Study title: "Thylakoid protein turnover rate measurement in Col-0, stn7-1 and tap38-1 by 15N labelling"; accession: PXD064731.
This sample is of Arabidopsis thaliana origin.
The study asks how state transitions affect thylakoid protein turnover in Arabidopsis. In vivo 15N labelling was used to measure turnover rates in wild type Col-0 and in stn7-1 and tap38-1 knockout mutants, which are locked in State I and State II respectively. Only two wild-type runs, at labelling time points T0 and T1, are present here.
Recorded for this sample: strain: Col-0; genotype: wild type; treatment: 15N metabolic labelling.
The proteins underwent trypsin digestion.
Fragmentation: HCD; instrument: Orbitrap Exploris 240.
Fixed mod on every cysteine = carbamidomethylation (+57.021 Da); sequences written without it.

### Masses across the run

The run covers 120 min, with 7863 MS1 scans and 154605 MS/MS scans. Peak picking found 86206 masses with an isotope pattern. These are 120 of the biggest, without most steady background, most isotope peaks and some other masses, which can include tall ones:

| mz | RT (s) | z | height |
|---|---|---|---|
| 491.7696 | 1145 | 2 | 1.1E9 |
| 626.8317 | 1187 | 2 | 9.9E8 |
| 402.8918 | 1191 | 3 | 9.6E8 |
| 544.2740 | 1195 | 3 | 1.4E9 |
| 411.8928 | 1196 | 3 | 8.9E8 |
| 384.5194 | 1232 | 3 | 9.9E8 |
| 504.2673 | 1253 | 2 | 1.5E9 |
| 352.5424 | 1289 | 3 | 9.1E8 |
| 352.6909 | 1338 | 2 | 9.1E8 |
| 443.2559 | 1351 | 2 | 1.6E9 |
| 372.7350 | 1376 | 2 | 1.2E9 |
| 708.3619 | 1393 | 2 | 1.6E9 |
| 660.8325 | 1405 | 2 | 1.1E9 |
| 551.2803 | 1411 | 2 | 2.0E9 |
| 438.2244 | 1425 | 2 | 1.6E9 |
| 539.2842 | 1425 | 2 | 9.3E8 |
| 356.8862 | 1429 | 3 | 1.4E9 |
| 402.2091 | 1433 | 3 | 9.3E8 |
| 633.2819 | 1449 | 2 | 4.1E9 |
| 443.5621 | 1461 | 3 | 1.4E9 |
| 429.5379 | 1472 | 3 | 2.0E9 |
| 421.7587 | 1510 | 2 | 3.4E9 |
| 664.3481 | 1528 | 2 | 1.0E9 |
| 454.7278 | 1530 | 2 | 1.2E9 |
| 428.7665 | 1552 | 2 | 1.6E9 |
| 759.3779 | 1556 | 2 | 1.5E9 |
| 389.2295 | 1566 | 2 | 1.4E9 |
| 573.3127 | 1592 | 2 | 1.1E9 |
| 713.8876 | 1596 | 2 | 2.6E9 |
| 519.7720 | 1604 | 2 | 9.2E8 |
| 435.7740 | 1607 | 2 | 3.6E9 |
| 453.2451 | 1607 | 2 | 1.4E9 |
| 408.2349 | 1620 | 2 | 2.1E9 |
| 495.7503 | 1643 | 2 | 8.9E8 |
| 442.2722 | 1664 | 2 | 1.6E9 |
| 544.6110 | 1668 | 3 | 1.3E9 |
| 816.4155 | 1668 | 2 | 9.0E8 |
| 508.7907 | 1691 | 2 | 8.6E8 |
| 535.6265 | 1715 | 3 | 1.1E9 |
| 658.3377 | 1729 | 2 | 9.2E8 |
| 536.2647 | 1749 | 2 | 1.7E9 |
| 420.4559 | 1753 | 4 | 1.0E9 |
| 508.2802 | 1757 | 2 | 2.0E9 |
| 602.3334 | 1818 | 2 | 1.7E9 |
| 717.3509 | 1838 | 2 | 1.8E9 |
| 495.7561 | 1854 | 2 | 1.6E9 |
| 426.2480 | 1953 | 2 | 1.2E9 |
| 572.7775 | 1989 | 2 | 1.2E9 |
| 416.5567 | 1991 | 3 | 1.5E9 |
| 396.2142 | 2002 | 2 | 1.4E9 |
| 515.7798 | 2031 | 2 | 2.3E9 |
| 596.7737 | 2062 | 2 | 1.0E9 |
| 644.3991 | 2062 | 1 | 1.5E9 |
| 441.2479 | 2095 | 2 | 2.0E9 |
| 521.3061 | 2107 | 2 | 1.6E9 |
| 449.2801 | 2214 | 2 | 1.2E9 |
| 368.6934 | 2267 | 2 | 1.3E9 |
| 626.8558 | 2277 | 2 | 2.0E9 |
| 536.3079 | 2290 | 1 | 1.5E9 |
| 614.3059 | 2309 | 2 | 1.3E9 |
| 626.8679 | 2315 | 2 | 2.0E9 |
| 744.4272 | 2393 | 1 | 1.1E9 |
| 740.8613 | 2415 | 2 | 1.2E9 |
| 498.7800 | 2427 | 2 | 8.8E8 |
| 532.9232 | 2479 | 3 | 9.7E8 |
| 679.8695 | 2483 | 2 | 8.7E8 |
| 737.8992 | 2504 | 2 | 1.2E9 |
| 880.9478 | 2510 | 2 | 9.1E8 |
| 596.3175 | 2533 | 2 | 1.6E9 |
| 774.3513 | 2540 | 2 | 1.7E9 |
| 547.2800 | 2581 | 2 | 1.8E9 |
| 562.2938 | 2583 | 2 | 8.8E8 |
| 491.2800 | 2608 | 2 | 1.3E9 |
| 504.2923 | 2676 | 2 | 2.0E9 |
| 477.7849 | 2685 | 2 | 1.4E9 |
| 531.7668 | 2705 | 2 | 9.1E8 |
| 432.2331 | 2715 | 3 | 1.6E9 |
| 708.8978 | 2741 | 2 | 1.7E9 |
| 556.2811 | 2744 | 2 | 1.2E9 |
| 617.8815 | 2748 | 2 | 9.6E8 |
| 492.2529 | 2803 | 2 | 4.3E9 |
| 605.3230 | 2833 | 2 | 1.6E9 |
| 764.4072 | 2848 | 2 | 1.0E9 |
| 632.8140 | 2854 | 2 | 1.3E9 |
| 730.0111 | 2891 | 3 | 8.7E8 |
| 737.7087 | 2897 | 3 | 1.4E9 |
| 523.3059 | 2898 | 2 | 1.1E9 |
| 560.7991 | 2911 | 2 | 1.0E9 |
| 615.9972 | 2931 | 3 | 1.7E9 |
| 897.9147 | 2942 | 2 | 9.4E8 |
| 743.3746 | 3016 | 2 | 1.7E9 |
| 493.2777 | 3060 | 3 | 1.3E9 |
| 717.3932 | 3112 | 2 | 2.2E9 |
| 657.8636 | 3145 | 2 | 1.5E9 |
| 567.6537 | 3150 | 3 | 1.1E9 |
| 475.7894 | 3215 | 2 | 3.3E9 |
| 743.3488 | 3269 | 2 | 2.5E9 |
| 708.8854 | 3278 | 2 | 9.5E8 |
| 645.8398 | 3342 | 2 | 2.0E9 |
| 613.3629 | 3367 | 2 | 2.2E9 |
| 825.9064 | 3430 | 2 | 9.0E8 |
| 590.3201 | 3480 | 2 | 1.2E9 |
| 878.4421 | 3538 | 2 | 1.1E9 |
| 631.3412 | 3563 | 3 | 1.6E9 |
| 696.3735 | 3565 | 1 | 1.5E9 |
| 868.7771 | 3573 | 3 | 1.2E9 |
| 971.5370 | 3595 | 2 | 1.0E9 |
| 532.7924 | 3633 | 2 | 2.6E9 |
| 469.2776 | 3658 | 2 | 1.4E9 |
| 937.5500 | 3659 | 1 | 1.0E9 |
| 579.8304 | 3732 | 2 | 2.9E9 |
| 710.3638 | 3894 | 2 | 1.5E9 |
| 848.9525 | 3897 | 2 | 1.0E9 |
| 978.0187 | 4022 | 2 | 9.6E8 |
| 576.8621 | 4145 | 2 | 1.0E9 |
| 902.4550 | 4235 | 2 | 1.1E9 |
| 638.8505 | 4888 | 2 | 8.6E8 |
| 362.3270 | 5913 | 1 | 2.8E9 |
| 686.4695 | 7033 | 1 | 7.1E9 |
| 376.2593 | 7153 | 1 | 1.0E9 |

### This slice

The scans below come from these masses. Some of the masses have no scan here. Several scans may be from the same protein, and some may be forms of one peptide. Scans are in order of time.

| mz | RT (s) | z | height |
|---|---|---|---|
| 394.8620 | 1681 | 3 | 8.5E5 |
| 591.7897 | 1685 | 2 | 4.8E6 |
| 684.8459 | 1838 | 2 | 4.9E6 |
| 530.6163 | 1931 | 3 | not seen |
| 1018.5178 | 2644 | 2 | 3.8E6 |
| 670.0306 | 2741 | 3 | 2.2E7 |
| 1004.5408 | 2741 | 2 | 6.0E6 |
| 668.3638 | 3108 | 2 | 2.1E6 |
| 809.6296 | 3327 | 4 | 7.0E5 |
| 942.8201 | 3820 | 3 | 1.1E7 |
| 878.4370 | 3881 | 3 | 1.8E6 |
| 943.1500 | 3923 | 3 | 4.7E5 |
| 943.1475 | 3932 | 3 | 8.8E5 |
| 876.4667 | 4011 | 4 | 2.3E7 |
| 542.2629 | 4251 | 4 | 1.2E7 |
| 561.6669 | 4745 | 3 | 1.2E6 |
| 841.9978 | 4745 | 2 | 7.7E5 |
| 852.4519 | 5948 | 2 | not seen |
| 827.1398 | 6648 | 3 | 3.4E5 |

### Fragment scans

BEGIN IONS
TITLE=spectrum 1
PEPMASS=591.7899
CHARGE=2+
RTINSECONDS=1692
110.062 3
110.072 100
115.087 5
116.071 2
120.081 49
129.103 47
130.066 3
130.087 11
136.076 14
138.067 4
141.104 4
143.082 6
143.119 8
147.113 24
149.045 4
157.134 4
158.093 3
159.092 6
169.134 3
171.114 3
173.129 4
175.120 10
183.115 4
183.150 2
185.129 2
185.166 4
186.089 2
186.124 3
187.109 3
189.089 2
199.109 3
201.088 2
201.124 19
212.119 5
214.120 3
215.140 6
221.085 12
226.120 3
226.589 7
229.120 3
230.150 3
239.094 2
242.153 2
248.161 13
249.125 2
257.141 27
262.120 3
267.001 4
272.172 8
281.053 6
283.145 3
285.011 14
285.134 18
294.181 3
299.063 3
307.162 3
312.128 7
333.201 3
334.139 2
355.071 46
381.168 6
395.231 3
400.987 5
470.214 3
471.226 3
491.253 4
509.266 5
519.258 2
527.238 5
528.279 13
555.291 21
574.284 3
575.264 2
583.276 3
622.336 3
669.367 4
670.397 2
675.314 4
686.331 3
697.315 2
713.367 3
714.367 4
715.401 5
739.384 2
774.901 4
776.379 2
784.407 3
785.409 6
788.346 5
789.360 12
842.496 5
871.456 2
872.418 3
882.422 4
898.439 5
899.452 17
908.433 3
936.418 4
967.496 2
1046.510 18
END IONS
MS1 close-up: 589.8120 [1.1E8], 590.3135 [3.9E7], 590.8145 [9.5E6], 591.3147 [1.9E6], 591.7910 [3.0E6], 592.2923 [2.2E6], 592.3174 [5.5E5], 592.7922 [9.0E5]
Possible identities: {"HFNAGFNFTK": "high, 99%"}
Source protein: Mitochondrial outer membrane protein porin 3 (VDAC3, Q9SMX3)
Peak labels: 147.113 y(1); 248.161 y(2); 395.231 y(3); 509.266 y(4); 713.367 y(6); 784.407 y(7); 898.439 y(8); 285.134 b(2); 470.214 b(4); 527.238 b(5); 788.346 b(7); 129.103 y(1)-H2O; 130.087 y(1)-NH3; 230.150 y(2)-H2O; 491.253 y(4)-H2O; 381.168 b(3)-H2O; 257.141 a(2); 583.276 precursor-NH3++; 110.072 imm H; 120.081 imm F

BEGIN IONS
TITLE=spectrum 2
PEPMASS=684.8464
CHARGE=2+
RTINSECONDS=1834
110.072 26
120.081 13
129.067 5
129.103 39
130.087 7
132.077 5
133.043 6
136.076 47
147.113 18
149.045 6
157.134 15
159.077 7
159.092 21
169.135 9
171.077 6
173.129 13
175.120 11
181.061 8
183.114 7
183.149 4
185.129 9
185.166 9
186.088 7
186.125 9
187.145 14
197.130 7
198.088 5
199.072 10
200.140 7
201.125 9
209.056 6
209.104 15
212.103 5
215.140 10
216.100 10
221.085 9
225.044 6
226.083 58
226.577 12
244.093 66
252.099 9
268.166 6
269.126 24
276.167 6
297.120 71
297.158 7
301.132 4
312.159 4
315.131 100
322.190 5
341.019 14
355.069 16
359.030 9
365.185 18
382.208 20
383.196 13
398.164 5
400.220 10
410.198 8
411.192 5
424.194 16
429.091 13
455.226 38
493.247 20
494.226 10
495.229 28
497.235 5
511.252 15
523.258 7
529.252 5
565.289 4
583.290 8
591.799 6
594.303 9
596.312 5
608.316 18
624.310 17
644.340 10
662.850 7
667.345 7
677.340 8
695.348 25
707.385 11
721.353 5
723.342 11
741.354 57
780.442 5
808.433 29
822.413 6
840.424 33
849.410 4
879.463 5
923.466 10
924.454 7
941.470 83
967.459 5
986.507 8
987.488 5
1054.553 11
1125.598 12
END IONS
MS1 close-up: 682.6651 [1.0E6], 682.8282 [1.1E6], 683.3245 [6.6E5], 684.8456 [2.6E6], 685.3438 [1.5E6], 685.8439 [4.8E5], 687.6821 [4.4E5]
Possible identities: {"ENAITVGTQHALD": "high, 99%"}
Source protein: Mitochondrial outer membrane protein porin 3 (VDAC3, Q9SMX3)
Peak labels: 455.226 y(4); 583.290 y(5); 741.354 y(7); 840.424 y(8); 941.470 y(9); 1054.553 y(10); 1125.598 y(11); 244.093 b(2); 315.131 b(3); 723.342 y(7)-H2O; 822.413 y(8)-H2O; 923.466 y(9)-H2O; 924.454 y(9)-NH3; 226.083 b(2)-H2O; 297.120 b(3)-H2O; 411.192 b(4)-NH3; 511.252 b(5)-H2O; 667.345 b(7)-H2O; 216.100 a(2); 157.134 int(AI-CO); 159.077 int(GT); 173.129 int(TV-CO); 183.114 int(TV-H2O); 185.129 int(AI); 186.088 int(NA); 187.145 int(IT-CO); 197.130 int(IT-H2O); 201.125 int(TV); 209.104 int(HA); 215.140 int(IT); 322.190 int(HAL); 400.220 int(NAIT); 424.194 int(GTQH); 110.072 imm H

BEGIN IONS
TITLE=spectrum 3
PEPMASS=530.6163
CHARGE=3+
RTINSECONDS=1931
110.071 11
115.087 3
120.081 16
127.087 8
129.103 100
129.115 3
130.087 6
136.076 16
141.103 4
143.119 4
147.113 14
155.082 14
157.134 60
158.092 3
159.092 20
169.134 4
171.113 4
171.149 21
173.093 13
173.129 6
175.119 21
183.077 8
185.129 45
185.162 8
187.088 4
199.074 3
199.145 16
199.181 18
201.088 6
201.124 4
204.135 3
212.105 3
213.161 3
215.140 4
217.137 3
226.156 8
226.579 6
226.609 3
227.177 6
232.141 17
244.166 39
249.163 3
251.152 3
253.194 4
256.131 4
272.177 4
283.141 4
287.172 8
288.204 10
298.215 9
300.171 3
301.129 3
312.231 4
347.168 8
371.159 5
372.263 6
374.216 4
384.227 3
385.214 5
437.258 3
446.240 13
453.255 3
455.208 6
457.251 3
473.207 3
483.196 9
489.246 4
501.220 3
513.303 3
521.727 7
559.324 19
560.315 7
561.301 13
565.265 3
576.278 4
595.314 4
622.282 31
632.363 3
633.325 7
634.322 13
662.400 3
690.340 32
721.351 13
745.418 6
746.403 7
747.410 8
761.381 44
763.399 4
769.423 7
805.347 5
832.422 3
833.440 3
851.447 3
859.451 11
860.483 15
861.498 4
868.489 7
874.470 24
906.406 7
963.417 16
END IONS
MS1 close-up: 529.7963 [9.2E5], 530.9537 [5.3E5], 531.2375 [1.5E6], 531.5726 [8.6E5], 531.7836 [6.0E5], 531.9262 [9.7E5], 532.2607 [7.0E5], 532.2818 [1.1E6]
Possible identities: {"LKVENANVVGMMQR with an M+1 precursor": "low, 50%"}
Source protein: Probable chalcone--flavanone isomerase 3 (CHI3, Q8VZW3), if the peptide is right
Peak labels: 175.119 y(1); 565.265 y(4); 622.282 y(5); 721.351 y(6); 769.423 b(7); 385.214 b(7)++; 868.489 b(8); 158.092 y(1)-NH3; 129.115 imm R

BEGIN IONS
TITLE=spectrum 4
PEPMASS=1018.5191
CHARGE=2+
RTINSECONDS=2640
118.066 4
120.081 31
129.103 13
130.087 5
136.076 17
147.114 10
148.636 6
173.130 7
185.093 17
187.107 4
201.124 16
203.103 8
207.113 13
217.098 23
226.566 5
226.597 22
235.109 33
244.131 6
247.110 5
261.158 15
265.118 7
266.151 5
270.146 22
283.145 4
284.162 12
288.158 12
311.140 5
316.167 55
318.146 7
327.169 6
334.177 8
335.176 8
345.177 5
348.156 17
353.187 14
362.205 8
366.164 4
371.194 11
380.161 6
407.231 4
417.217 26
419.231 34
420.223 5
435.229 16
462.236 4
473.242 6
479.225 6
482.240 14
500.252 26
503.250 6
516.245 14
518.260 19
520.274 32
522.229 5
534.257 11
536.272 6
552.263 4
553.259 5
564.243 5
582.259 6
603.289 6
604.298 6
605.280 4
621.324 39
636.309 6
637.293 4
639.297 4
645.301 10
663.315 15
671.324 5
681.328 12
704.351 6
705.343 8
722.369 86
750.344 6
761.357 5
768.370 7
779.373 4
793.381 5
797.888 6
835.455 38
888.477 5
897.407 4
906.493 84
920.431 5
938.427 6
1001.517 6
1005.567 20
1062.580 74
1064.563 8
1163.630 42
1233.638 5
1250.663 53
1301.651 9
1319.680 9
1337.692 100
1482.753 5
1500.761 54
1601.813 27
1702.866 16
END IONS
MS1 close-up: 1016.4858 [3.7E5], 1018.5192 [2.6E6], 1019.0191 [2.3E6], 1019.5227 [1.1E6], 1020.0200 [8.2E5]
Possible identities: {"FSVTTYSSTGVAITTTGTNK": "high, 99%"}
Source protein: Mitochondrial outer membrane protein porin 3 (VDAC3, Q9SMX3)
Peak labels: 147.114 y(1); 261.158 y(2); 362.205 y(3); 419.231 y(4); 520.274 y(5); 621.324 y(6); 722.369 y(7); 835.455 y(8); 906.493 y(9); 1005.567 y(10); 1062.580 y(11); 1163.630 y(12); 1250.663 y(13); 1337.692 y(14); 1500.761 y(15); 1601.813 y(16); 1702.866 y(17); 235.109 b(2); 334.177 b(3); 435.229 b(4); 536.272 b(5); 129.103 y(1)-H2O; 130.087 y(1)-NH3; 244.131 y(2)-NH3; 345.177 y(3)-NH3; 503.250 y(5)-NH3; 604.298 y(6)-NH3; 704.351 y(7)-H2O; 705.343 y(7)-NH3; 888.477 y(9)-H2O; 1233.638 y(13)-NH3; 1319.680 y(14)-H2O; 1482.753 y(15)-H2O; 217.098 b(2)-H2O; 316.167 b(3)-H2O; 417.217 b(4)-H2O; 518.260 b(5)-H2O; 681.328 b(6)-H2O; 768.370 b(7)-H2O; 207.113 a(2); 407.231 a(4); 173.130 int(VT-CO); 185.093 int(TT-H2O); 187.107 int(SV); 201.124 int(VT); 203.103 int(TT); 247.110 int(TY-H2O); 265.118 int(TY); 270.146 int(SVT-H2O); 288.158 int(SVT); 348.156 int(TTY-H2O); 366.164 int(TTY); 120.081 imm F; 136.076 imm Y

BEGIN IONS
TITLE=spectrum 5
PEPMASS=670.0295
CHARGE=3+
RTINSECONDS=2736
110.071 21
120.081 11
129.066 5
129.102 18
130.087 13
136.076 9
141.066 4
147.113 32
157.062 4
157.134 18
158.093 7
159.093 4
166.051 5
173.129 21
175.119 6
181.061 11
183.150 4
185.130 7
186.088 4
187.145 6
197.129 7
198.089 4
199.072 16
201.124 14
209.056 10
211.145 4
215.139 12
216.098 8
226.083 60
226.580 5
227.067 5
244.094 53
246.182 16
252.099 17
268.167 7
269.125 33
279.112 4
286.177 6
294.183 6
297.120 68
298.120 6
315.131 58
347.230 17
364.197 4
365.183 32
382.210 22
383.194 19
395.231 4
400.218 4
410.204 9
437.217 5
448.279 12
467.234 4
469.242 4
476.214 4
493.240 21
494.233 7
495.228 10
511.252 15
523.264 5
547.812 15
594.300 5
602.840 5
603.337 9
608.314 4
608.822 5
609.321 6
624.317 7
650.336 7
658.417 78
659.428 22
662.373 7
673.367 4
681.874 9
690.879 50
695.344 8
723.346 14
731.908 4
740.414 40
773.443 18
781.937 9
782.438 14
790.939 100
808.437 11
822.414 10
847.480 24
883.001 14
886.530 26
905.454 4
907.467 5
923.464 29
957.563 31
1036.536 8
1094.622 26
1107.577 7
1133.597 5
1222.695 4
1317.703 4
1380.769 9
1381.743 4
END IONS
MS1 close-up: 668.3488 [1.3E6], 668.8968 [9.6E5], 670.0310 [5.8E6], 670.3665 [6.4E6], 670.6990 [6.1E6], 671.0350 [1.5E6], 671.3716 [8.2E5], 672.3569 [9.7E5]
Against scan 2, the neutral mass is about 639.39 Da heavier. The peaks in common include scan 2's b(2) and b(3). Moved by the same mass: scan 2's y(4) to 1094.622 (y(10) here).
Possible identities: {"ENAITVGTQHALDPLTTVK": "high, 99%"}
Source protein: Mitochondrial outer membrane protein porin 3 (VDAC3, Q9SMX3)
Peak labels: 147.113 y(1); 246.182 y(2); 347.230 y(3); 448.279 y(4); 658.417 y(6); 773.443 y(7); 886.530 y(8); 957.563 y(9); 1094.622 y(10); 547.812 y(10)++; 662.373 y(12)++; 690.879 y(13)++; 740.414 y(14)++; 790.939 y(15)++; 847.480 y(16)++; 883.001 y(17)++; 244.094 b(2); 315.131 b(3); 129.102 y(1)-H2O; 130.087 y(1)-NH3; 602.840 y(11)-H2O++; 603.337 y(11)-NH3++; 681.874 y(13)-H2O++; 731.908 y(14)-NH3++; 781.937 y(15)-H2O++; 226.083 b(2)-H2O; 227.067 b(2)-NH3; 297.120 b(3)-H2O; 410.204 b(4)-H2O; 511.252 b(5)-H2O; 609.321 b(12)-H2O++; 216.098 a(2); 157.134 int(AI-CO); 158.093 int(NA-CO); 173.129 int(TV-CO); 183.150 int(PL-CO); 185.130 int(AI); 186.088 int(NA); 187.145 int(IT-CO); 197.129 int(IT-H2O); 201.124 int(TV); 211.145 int(PL); 215.139 int(IT); 268.167 int(AIT-H2O); 286.177 int(AIT); 400.218 int(NAIT); 437.217 int(HALD); 110.071 imm H; 782.438 y(15)-H2O++ isotope

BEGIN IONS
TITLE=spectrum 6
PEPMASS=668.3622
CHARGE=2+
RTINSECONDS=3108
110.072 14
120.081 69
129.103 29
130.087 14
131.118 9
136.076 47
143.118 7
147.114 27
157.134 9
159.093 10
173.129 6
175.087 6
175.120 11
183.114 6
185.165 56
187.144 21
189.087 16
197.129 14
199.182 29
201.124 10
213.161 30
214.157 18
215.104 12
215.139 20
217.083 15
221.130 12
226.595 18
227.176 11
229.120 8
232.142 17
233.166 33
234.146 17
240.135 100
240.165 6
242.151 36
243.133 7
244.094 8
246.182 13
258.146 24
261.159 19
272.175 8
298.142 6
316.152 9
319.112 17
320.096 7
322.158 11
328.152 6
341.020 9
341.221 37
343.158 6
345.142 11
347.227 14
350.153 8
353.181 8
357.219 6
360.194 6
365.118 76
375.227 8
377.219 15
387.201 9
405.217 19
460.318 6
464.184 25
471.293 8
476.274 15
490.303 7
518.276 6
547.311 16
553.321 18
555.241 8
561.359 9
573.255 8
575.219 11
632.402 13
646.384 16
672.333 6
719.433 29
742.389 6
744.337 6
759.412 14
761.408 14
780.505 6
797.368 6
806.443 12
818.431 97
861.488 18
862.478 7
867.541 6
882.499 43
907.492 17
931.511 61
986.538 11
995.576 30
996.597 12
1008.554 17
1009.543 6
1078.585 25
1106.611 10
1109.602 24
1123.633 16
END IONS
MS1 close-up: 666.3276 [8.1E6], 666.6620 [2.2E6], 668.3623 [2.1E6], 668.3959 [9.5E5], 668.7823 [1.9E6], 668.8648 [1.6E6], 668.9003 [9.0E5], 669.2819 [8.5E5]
Possible identities: {"GSLFLGDVATQ(deam)VK": "high, 99%"}
Source protein: Mitochondrial outer membrane protein porin 3 (VDAC3, Q9SMX3)
Peak labels: 147.114 y(1); 246.182 y(2); 375.227 y(3); 476.274 y(4); 547.311 y(5); 646.384 y(6); 761.408 y(7); 818.431 y(8); 931.511 y(9); 1078.585 y(10); 258.146 b(3); 405.217 b(4); 129.103 y(1)-H2O; 130.087 y(1)-NH3; 240.135 b(3)-H2O; 387.201 b(4)-H2O; 672.333 b(7)-H2O; 377.219 a(4); 120.081 imm F

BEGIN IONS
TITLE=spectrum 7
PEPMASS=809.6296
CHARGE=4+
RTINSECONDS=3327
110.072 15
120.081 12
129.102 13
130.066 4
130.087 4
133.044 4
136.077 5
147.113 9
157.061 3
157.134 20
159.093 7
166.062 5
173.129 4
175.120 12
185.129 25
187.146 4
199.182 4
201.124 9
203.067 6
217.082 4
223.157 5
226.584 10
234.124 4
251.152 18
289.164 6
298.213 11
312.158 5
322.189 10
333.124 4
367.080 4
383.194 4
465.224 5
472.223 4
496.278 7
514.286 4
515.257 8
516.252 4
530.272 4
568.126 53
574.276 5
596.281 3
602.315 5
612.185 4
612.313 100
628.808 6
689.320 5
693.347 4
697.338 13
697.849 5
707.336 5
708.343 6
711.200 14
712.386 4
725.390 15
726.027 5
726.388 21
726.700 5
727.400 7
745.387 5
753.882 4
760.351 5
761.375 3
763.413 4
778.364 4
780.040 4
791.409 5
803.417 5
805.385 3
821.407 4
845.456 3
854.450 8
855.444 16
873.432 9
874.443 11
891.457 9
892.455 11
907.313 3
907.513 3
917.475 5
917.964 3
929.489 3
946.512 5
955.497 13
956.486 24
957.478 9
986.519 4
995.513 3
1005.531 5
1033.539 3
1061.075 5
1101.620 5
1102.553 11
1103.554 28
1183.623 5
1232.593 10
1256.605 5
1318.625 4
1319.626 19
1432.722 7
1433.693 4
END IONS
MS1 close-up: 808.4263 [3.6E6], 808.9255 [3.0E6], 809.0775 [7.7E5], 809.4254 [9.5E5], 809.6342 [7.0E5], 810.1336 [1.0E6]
Possible identities: {"SDSQWHFNEDGVDLVIHGPTGEQIHDFR": "fairly high, 90%"}
Source protein: Transmembrane emp24 domain-containing protein p24beta2 (At3g07680, Q9S7M9)
Peak labels: 175.120 y(1); 322.189 y(2); 574.276 y(4); 1256.605 y(11); 628.808 y(11)++; 697.338 y(12)++; 465.224 y(12)+++; 753.882 y(13)++; 803.417 y(14)++; 917.475 y(16)++; 995.513 y(18)++; 203.067 b(2); 986.519 y(18)-H2O++; 110.072 imm H; 120.081 imm F; 159.093 imm W
Probably co-isolated: AILSEFTEIPPENR [z=2] - 185.129 b(2); 289.164 y(2); 298.213 b(3); 514.286 b(5); 515.257 y(4); 612.313 y(5); 1102.553 y(9); 1318.625 y(11)

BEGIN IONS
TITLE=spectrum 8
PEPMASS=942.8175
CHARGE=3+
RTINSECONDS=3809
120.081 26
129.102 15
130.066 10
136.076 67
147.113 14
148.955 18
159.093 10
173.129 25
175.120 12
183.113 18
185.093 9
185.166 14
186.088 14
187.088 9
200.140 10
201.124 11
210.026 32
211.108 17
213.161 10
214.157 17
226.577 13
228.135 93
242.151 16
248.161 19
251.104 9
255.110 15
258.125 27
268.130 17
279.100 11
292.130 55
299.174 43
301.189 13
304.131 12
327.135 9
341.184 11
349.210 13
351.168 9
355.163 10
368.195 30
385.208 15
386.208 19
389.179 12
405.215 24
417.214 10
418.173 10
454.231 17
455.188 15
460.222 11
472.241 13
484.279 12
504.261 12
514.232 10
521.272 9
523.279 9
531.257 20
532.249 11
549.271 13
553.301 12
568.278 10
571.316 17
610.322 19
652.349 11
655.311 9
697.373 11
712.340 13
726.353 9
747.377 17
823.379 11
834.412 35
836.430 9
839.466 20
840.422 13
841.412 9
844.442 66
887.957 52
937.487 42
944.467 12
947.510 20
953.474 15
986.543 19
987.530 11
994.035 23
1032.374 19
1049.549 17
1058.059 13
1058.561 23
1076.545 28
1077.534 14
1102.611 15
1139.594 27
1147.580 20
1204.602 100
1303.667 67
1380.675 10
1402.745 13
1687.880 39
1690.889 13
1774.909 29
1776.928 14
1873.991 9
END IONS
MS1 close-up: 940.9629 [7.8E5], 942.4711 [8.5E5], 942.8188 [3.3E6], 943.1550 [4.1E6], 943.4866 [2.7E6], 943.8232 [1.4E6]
Possible identities: {"LNASYYQIVSPSTVVGAEISHNFTTK": "high, 99%"}
Source protein: Mitochondrial outer membrane protein porin 3 (VDAC3, Q9SMX3)
Peak labels: 147.113 y(1); 248.161 y(2); 349.210 y(3); 610.322 y(5); 747.377 y(6); 834.412 y(7); 947.510 y(8); 1076.545 y(9); 1147.580 y(10); 1204.602 y(11); 1303.667 y(12); 652.349 y(12)++; 1402.745 y(13); 1687.880 y(16); 844.442 y(16)++; 1774.909 y(17); 887.957 y(17)++; 1873.991 y(18); 937.487 y(18)++; 994.035 y(19)++; 1058.059 y(20)++; 228.135 b(2); 299.174 b(3); 386.208 b(4); 549.271 b(5); 712.340 b(6); 953.474 b(8); 1139.594 b(10); 129.102 y(1)-H2O; 1049.549 y(20)-NH3++; 211.108 b(2)-NH3; 368.195 b(4)-H2O; 531.257 b(5)-H2O; 532.249 b(5)-NH3; 823.379 b(7)-NH3; 200.140 a(2); 521.272 a(5); 173.129 int(TV-CO); 183.113 int(TV-H2O); 185.093 int(SP); 185.166 int(IV-CO); 186.088 int(NA); 201.124 int(TV); 213.161 int(IV); 214.157 int(QI-CO); 242.151 int(QI); 251.104 int(SY); 292.130 int(YQ); 327.135 int(YY); 385.208 int(PSTV); 405.215 int(YQI); 484.279 int(PSTVV); 568.278 int(YYQI); 120.081 imm F; 136.076 imm Y; 1058.561 y(20)++ isotope

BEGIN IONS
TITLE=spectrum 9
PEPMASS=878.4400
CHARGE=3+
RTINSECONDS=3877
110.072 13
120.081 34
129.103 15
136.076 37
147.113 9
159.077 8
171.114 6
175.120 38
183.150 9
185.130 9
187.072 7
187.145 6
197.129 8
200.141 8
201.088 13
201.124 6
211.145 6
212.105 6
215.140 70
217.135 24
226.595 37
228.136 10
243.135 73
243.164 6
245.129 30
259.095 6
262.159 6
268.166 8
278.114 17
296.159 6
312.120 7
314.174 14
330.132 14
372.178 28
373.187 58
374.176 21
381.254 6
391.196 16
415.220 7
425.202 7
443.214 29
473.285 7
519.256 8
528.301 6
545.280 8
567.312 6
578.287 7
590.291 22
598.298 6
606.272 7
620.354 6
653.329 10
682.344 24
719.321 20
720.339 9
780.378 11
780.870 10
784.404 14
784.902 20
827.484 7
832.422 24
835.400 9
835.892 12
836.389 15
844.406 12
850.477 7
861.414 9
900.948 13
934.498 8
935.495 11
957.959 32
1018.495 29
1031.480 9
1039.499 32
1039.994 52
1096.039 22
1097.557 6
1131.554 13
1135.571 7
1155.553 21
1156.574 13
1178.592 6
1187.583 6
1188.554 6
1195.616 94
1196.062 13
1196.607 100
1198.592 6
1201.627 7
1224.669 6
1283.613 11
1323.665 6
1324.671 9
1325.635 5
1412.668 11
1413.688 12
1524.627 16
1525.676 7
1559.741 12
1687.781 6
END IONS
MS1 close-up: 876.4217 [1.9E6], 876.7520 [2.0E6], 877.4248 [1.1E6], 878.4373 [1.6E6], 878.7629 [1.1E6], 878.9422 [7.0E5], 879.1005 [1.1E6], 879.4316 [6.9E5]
Possible identities: {"LEEALYNIQFEQHWLEAQTDR": "fairly high, 90%"}
Source protein: Transmembrane emp24 domain-containing protein p24beta2 (At3g07680, Q9S7M9)
Peak labels: 175.120 y(1); 391.196 y(3); 519.256 y(4); 590.291 y(5); 719.321 y(6); 832.422 y(7); 1018.495 y(8); 1155.553 y(9); 578.287 y(9)++; 1283.613 y(10); 1412.668 y(11); 1559.741 y(12); 780.378 y(12)++; 1687.781 y(13); 844.406 y(13)++; 900.948 y(14)++; 1039.499 y(16)++; 1096.039 y(17)++; 1131.554 y(18)++; 1196.062 y(19)++; 243.135 b(2); 372.178 b(3); 443.214 b(4); 957.959 b(15)++; 373.187 y(3)-H2O; 835.400 y(13)-H2O++; 835.892 y(13)-NH3++; 425.202 b(4)-H2O; 215.140 a(2); 415.220 a(4); 185.130 int(AL); 200.141 int(NI-CO); 201.088 int(EA); 228.136 int(NI); 259.095 int(EE); 278.114 int(YN); 296.159 int(EAL-H2O); 312.120 int(EEA-H2O); 314.174 int(EAL); 330.132 int(EEA); 110.072 imm H; 120.081 imm F; 136.076 imm Y; 836.389 y(13)-NH3++ isotope; 1039.994 y(16)++ isotope
Probably co-isolated: STPFQPYSEVFGIQR [z=2] - 473.285 y(4); 620.354 y(5); 935.495 y(8); 1195.616 y(10)

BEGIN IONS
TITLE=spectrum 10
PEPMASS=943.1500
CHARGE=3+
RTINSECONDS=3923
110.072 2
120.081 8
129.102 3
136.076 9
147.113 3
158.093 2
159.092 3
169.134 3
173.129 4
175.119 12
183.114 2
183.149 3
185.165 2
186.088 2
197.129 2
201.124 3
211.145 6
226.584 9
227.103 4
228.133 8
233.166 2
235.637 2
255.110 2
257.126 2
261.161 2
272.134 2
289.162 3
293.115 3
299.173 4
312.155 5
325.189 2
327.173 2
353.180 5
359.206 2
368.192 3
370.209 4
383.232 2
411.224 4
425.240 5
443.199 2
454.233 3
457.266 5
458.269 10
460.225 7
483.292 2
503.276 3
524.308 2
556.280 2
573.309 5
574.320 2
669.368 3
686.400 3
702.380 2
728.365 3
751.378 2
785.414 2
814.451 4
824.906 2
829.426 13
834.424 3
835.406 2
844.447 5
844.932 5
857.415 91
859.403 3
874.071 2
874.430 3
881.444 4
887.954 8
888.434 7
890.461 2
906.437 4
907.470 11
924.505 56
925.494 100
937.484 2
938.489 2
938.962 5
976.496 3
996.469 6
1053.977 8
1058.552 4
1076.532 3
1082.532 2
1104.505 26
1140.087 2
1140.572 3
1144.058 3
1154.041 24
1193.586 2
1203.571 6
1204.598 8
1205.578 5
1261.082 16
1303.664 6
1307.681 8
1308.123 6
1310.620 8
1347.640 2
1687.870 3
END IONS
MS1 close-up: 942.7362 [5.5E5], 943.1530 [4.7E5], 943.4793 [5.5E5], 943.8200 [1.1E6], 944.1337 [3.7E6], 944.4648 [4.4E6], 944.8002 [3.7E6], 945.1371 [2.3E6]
Compared with scan 8, the neutral mass is about 1.00 Da heavier. The peaks in common include scan 8's y(7), y(9), y(11), y(12), y(16), y(16)++, y(17)++ and y(18)++. Moved by the same mass, divided by the ion's charge: that scan's b(10) to 1140.572, y(20)++ to 1058.552.
Possible identities: {"LNASYYQ(deam)IVSPSTVVGAEISHNFTTK": "fairly high, 85%"}
Source protein: Mitochondrial outer membrane protein porin 3 (VDAC3, Q9SMX3)
Peak labels: 147.113 y(1); 834.424 y(7); 1076.532 y(9); 1204.598 y(11); 1303.664 y(12); 1687.870 y(16); 844.447 y(16)++; 887.954 y(17)++; 937.484 y(18)++; 1058.552 y(20)++; 1140.087 y(21)++; 228.133 b(2); 299.173 b(3); 1140.572 b(10); 129.102 y(1)-H2O; 368.192 b(4)-H2O; 110.072 imm H; 120.081 imm F; 136.076 imm Y

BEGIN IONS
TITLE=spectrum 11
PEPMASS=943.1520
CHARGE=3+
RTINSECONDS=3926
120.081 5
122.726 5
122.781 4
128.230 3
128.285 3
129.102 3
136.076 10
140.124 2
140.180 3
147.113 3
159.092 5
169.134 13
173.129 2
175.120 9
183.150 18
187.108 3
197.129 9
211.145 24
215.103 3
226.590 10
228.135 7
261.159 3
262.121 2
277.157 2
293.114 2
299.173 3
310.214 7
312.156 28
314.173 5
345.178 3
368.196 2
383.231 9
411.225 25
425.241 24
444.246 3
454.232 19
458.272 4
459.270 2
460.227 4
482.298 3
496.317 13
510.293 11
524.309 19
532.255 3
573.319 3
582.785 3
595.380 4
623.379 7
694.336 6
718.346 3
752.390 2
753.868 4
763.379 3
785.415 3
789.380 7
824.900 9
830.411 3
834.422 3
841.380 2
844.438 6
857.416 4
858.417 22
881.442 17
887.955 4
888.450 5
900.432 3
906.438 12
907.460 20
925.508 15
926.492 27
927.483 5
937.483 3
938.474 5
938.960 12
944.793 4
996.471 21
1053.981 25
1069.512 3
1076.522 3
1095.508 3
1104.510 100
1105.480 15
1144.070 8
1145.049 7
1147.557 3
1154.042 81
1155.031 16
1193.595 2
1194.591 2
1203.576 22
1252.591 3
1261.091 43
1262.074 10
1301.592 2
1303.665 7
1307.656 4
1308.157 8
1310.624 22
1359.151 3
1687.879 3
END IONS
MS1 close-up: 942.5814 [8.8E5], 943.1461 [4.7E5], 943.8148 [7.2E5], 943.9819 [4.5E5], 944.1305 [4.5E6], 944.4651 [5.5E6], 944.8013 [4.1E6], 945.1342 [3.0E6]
Possible identities: {"LNASYYQIVSPSTVVGAEISHNFTTK with an M+1 precursor": "medium, 70%", "LNASYYQ(deam)IVSPSTVVGAEISHNFTTK": "very low, 15%"}
Source protein: Mitochondrial outer membrane protein porin 3 (VDAC3, Q9SMX3)
Peak labels (top candidate): 147.113 y(1); 834.422 y(7); 1076.522 y(9); 1147.557 y(10); 1303.665 y(12); 752.390 y(14)++; 1687.879 y(16); 844.438 y(16)++; 887.955 y(17)++; 937.483 y(18)++; 228.135 b(2); 299.173 b(3); 129.102 y(1)-H2O; 368.196 b(4)-H2O; 120.081 imm F; 136.076 imm Y; 888.450 y(17)++ isotope

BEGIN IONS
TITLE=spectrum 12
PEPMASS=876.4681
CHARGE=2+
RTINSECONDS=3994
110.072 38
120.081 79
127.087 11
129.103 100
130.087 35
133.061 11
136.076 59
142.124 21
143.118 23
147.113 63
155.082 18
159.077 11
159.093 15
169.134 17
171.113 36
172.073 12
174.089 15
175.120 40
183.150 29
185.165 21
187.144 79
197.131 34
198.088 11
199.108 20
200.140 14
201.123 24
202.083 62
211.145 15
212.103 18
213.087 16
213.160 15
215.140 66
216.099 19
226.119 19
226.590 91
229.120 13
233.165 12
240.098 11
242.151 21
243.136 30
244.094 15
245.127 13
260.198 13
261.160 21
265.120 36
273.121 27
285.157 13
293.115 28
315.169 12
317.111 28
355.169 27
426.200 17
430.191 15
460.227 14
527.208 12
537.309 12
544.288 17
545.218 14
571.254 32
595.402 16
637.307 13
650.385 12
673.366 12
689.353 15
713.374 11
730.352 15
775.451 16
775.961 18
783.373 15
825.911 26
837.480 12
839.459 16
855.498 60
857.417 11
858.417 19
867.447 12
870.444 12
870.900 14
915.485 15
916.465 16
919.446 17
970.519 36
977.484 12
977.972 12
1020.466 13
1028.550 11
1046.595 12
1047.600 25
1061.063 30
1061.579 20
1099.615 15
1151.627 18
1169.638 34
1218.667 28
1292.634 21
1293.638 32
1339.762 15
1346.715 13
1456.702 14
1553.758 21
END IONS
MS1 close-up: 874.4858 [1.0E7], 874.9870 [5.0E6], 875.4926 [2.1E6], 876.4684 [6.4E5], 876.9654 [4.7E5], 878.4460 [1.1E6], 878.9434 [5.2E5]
Possible identities: unidentified

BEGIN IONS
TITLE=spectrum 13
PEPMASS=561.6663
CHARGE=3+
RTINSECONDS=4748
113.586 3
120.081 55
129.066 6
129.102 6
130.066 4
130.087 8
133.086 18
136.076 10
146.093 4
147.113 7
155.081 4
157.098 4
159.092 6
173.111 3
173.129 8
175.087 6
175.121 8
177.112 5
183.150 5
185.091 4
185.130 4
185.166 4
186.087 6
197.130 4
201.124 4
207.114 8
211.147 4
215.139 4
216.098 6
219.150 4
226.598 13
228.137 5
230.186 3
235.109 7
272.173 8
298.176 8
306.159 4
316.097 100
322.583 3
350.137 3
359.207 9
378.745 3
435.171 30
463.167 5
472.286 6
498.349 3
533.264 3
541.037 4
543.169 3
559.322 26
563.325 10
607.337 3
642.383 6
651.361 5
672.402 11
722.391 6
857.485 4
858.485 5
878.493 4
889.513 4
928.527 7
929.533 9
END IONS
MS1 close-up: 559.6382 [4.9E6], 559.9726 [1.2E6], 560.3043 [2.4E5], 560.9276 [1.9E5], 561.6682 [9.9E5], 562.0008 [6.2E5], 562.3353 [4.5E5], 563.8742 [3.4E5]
Possible identities: {"TTLLNVLAGQLSLSPR": "high, 99%"}
Source protein: ABC transporter G family member 7 (ABCG7, Q9ZU35)
Peak labels: 175.121 y(1); 272.173 y(2); 359.207 y(3); 472.286 y(4); 559.322 y(5); 672.402 y(6); 857.485 y(8); 928.527 y(9); 642.383 b(6); 228.137 y(4)-NH3++; 185.091 b(2)-H2O; 298.176 b(3)-H2O

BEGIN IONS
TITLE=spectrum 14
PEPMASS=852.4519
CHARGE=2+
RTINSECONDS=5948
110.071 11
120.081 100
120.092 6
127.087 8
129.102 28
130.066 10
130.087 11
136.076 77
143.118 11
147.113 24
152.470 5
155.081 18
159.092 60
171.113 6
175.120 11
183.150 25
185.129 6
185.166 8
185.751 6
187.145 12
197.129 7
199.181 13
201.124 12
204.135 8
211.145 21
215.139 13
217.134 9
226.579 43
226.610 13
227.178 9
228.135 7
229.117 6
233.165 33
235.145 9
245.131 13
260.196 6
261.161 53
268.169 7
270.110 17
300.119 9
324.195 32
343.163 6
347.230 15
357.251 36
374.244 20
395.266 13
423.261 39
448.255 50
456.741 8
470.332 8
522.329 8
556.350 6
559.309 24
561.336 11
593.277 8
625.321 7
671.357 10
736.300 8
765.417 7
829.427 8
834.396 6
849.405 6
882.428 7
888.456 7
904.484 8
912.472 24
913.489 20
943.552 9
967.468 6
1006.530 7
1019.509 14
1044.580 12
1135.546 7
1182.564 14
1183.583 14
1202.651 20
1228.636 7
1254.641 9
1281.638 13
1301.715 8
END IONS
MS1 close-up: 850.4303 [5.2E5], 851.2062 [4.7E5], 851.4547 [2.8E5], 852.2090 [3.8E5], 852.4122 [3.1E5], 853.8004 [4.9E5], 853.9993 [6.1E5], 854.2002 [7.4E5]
Possible identities: {"(pyro)-QVLVVYDDLDLPFGK": "high, 99%"}
Source protein: Peptidyl-tRNA hydrolase, chloroplastic (At1g18440, Q8GW64)
Peak labels: 147.113 y(1); 204.135 y(2); 448.255 y(4); 561.336 y(5); 904.484 y(8); 1019.509 y(9); 1182.564 y(10); 1281.638 y(11); 324.195 b(3); 423.261 b(4); 522.329 b(5); 129.102 y(1)-H2O; 130.087 y(1)-NH3; 395.266 a(4); 120.081 imm F; 136.076 imm Y

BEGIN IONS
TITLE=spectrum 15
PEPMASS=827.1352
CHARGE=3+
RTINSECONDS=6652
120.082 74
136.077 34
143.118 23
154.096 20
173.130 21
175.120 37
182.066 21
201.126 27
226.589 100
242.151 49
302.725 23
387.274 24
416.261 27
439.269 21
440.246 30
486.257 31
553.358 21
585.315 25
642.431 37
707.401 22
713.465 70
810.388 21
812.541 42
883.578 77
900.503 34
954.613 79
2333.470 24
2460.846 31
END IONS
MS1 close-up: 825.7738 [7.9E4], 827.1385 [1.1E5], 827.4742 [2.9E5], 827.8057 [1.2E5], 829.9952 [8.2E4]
Possible identities: {"SLADVVSGIGGN(deam)GVGGALAAVAAALLVR": "fairly high, 85%"}
Source protein: ABC transporter G family member 7 (ABCG7, Q9ZU35)
Peak labels: 175.120 y(1); 387.274 y(3); 642.431 y(6); 713.465 y(7); 812.541 y(8); 883.578 y(9); 954.613 y(10); 201.126 b(2); 486.257 b(5); 173.130 a(2); 242.151 int(GAL)

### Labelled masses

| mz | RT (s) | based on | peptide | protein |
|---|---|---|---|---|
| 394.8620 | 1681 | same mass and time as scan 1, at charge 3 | HFNAGFNFTK | VDAC3 |
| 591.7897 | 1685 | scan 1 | HFNAGFNFTK | VDAC3 |
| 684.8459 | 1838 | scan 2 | ENAITVGTQHALD | VDAC3 |
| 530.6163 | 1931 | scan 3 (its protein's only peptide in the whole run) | LKVENANVVGMMQR with an M+1 precursor (uncertain) | CHI3, if the peptide is right (rests on one peptide) |
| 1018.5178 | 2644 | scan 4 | FSVTTYSSTGVAITTTGTNK | VDAC3 |
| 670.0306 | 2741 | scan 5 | ENAITVGTQHALDPLTTVK | VDAC3 |
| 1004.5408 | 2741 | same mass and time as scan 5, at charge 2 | ENAITVGTQHALDPLTTVK | VDAC3 |
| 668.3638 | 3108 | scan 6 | GSLFLGDVATQ(deam)VK | VDAC3 |
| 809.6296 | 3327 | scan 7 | SDSQWHFNEDGVDLVIHGPTGEQIHDFR | At3g07680 |
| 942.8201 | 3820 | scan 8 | LNASYYQIVSPSTVVGAEISHNFTTK | VDAC3 |
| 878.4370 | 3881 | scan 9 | LEEALYNIQFEQHWLEAQTDR | At3g07680 |
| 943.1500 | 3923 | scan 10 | LNASYYQ(deam)IVSPSTVVGAEISHNFTTK | VDAC3 |
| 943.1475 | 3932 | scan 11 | LNASYYQIVSPSTVVGAEISHNFTTK with an M+1 precursor (uncertain) | VDAC3 |
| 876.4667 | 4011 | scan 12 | not assigned | - |
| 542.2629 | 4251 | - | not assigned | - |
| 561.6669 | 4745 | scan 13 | TTLLNVLAGQLSLSPR | ABCG7 |
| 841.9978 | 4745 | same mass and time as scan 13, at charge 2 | TTLLNVLAGQLSLSPR | ABCG7 |
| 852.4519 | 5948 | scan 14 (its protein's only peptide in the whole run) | (pyro)-QVLVVYDDLDLPFGK | At1g18440 (rests on one peptide) |
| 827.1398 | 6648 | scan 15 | SLADVVSGIGGN(deam)GVGGALAAVAAALLVR | ABCG7 |

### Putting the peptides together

- Scans 1, 2, 4, 5, 6, 8, 10 and 11: 6 peptides of Mitochondrial outer membrane protein porin 3 (VDAC3, Q9SMX3). These scans cover residues 29-61, 157-166 and 182-226 of its 274 residues.
- Scans 7 and 9: 2 peptides of Transmembrane emp24 domain-containing protein p24beta2 (At3g07680, Q9S7M9). These scans cover residues 52-79 and 141-161 of its 208 residues.
- Scans 13 and 15: 2 peptides of ABC transporter G family member 7 (ABCG7, Q9ZU35). These scans cover residues 8-35 and 115-130 of its 725 residues.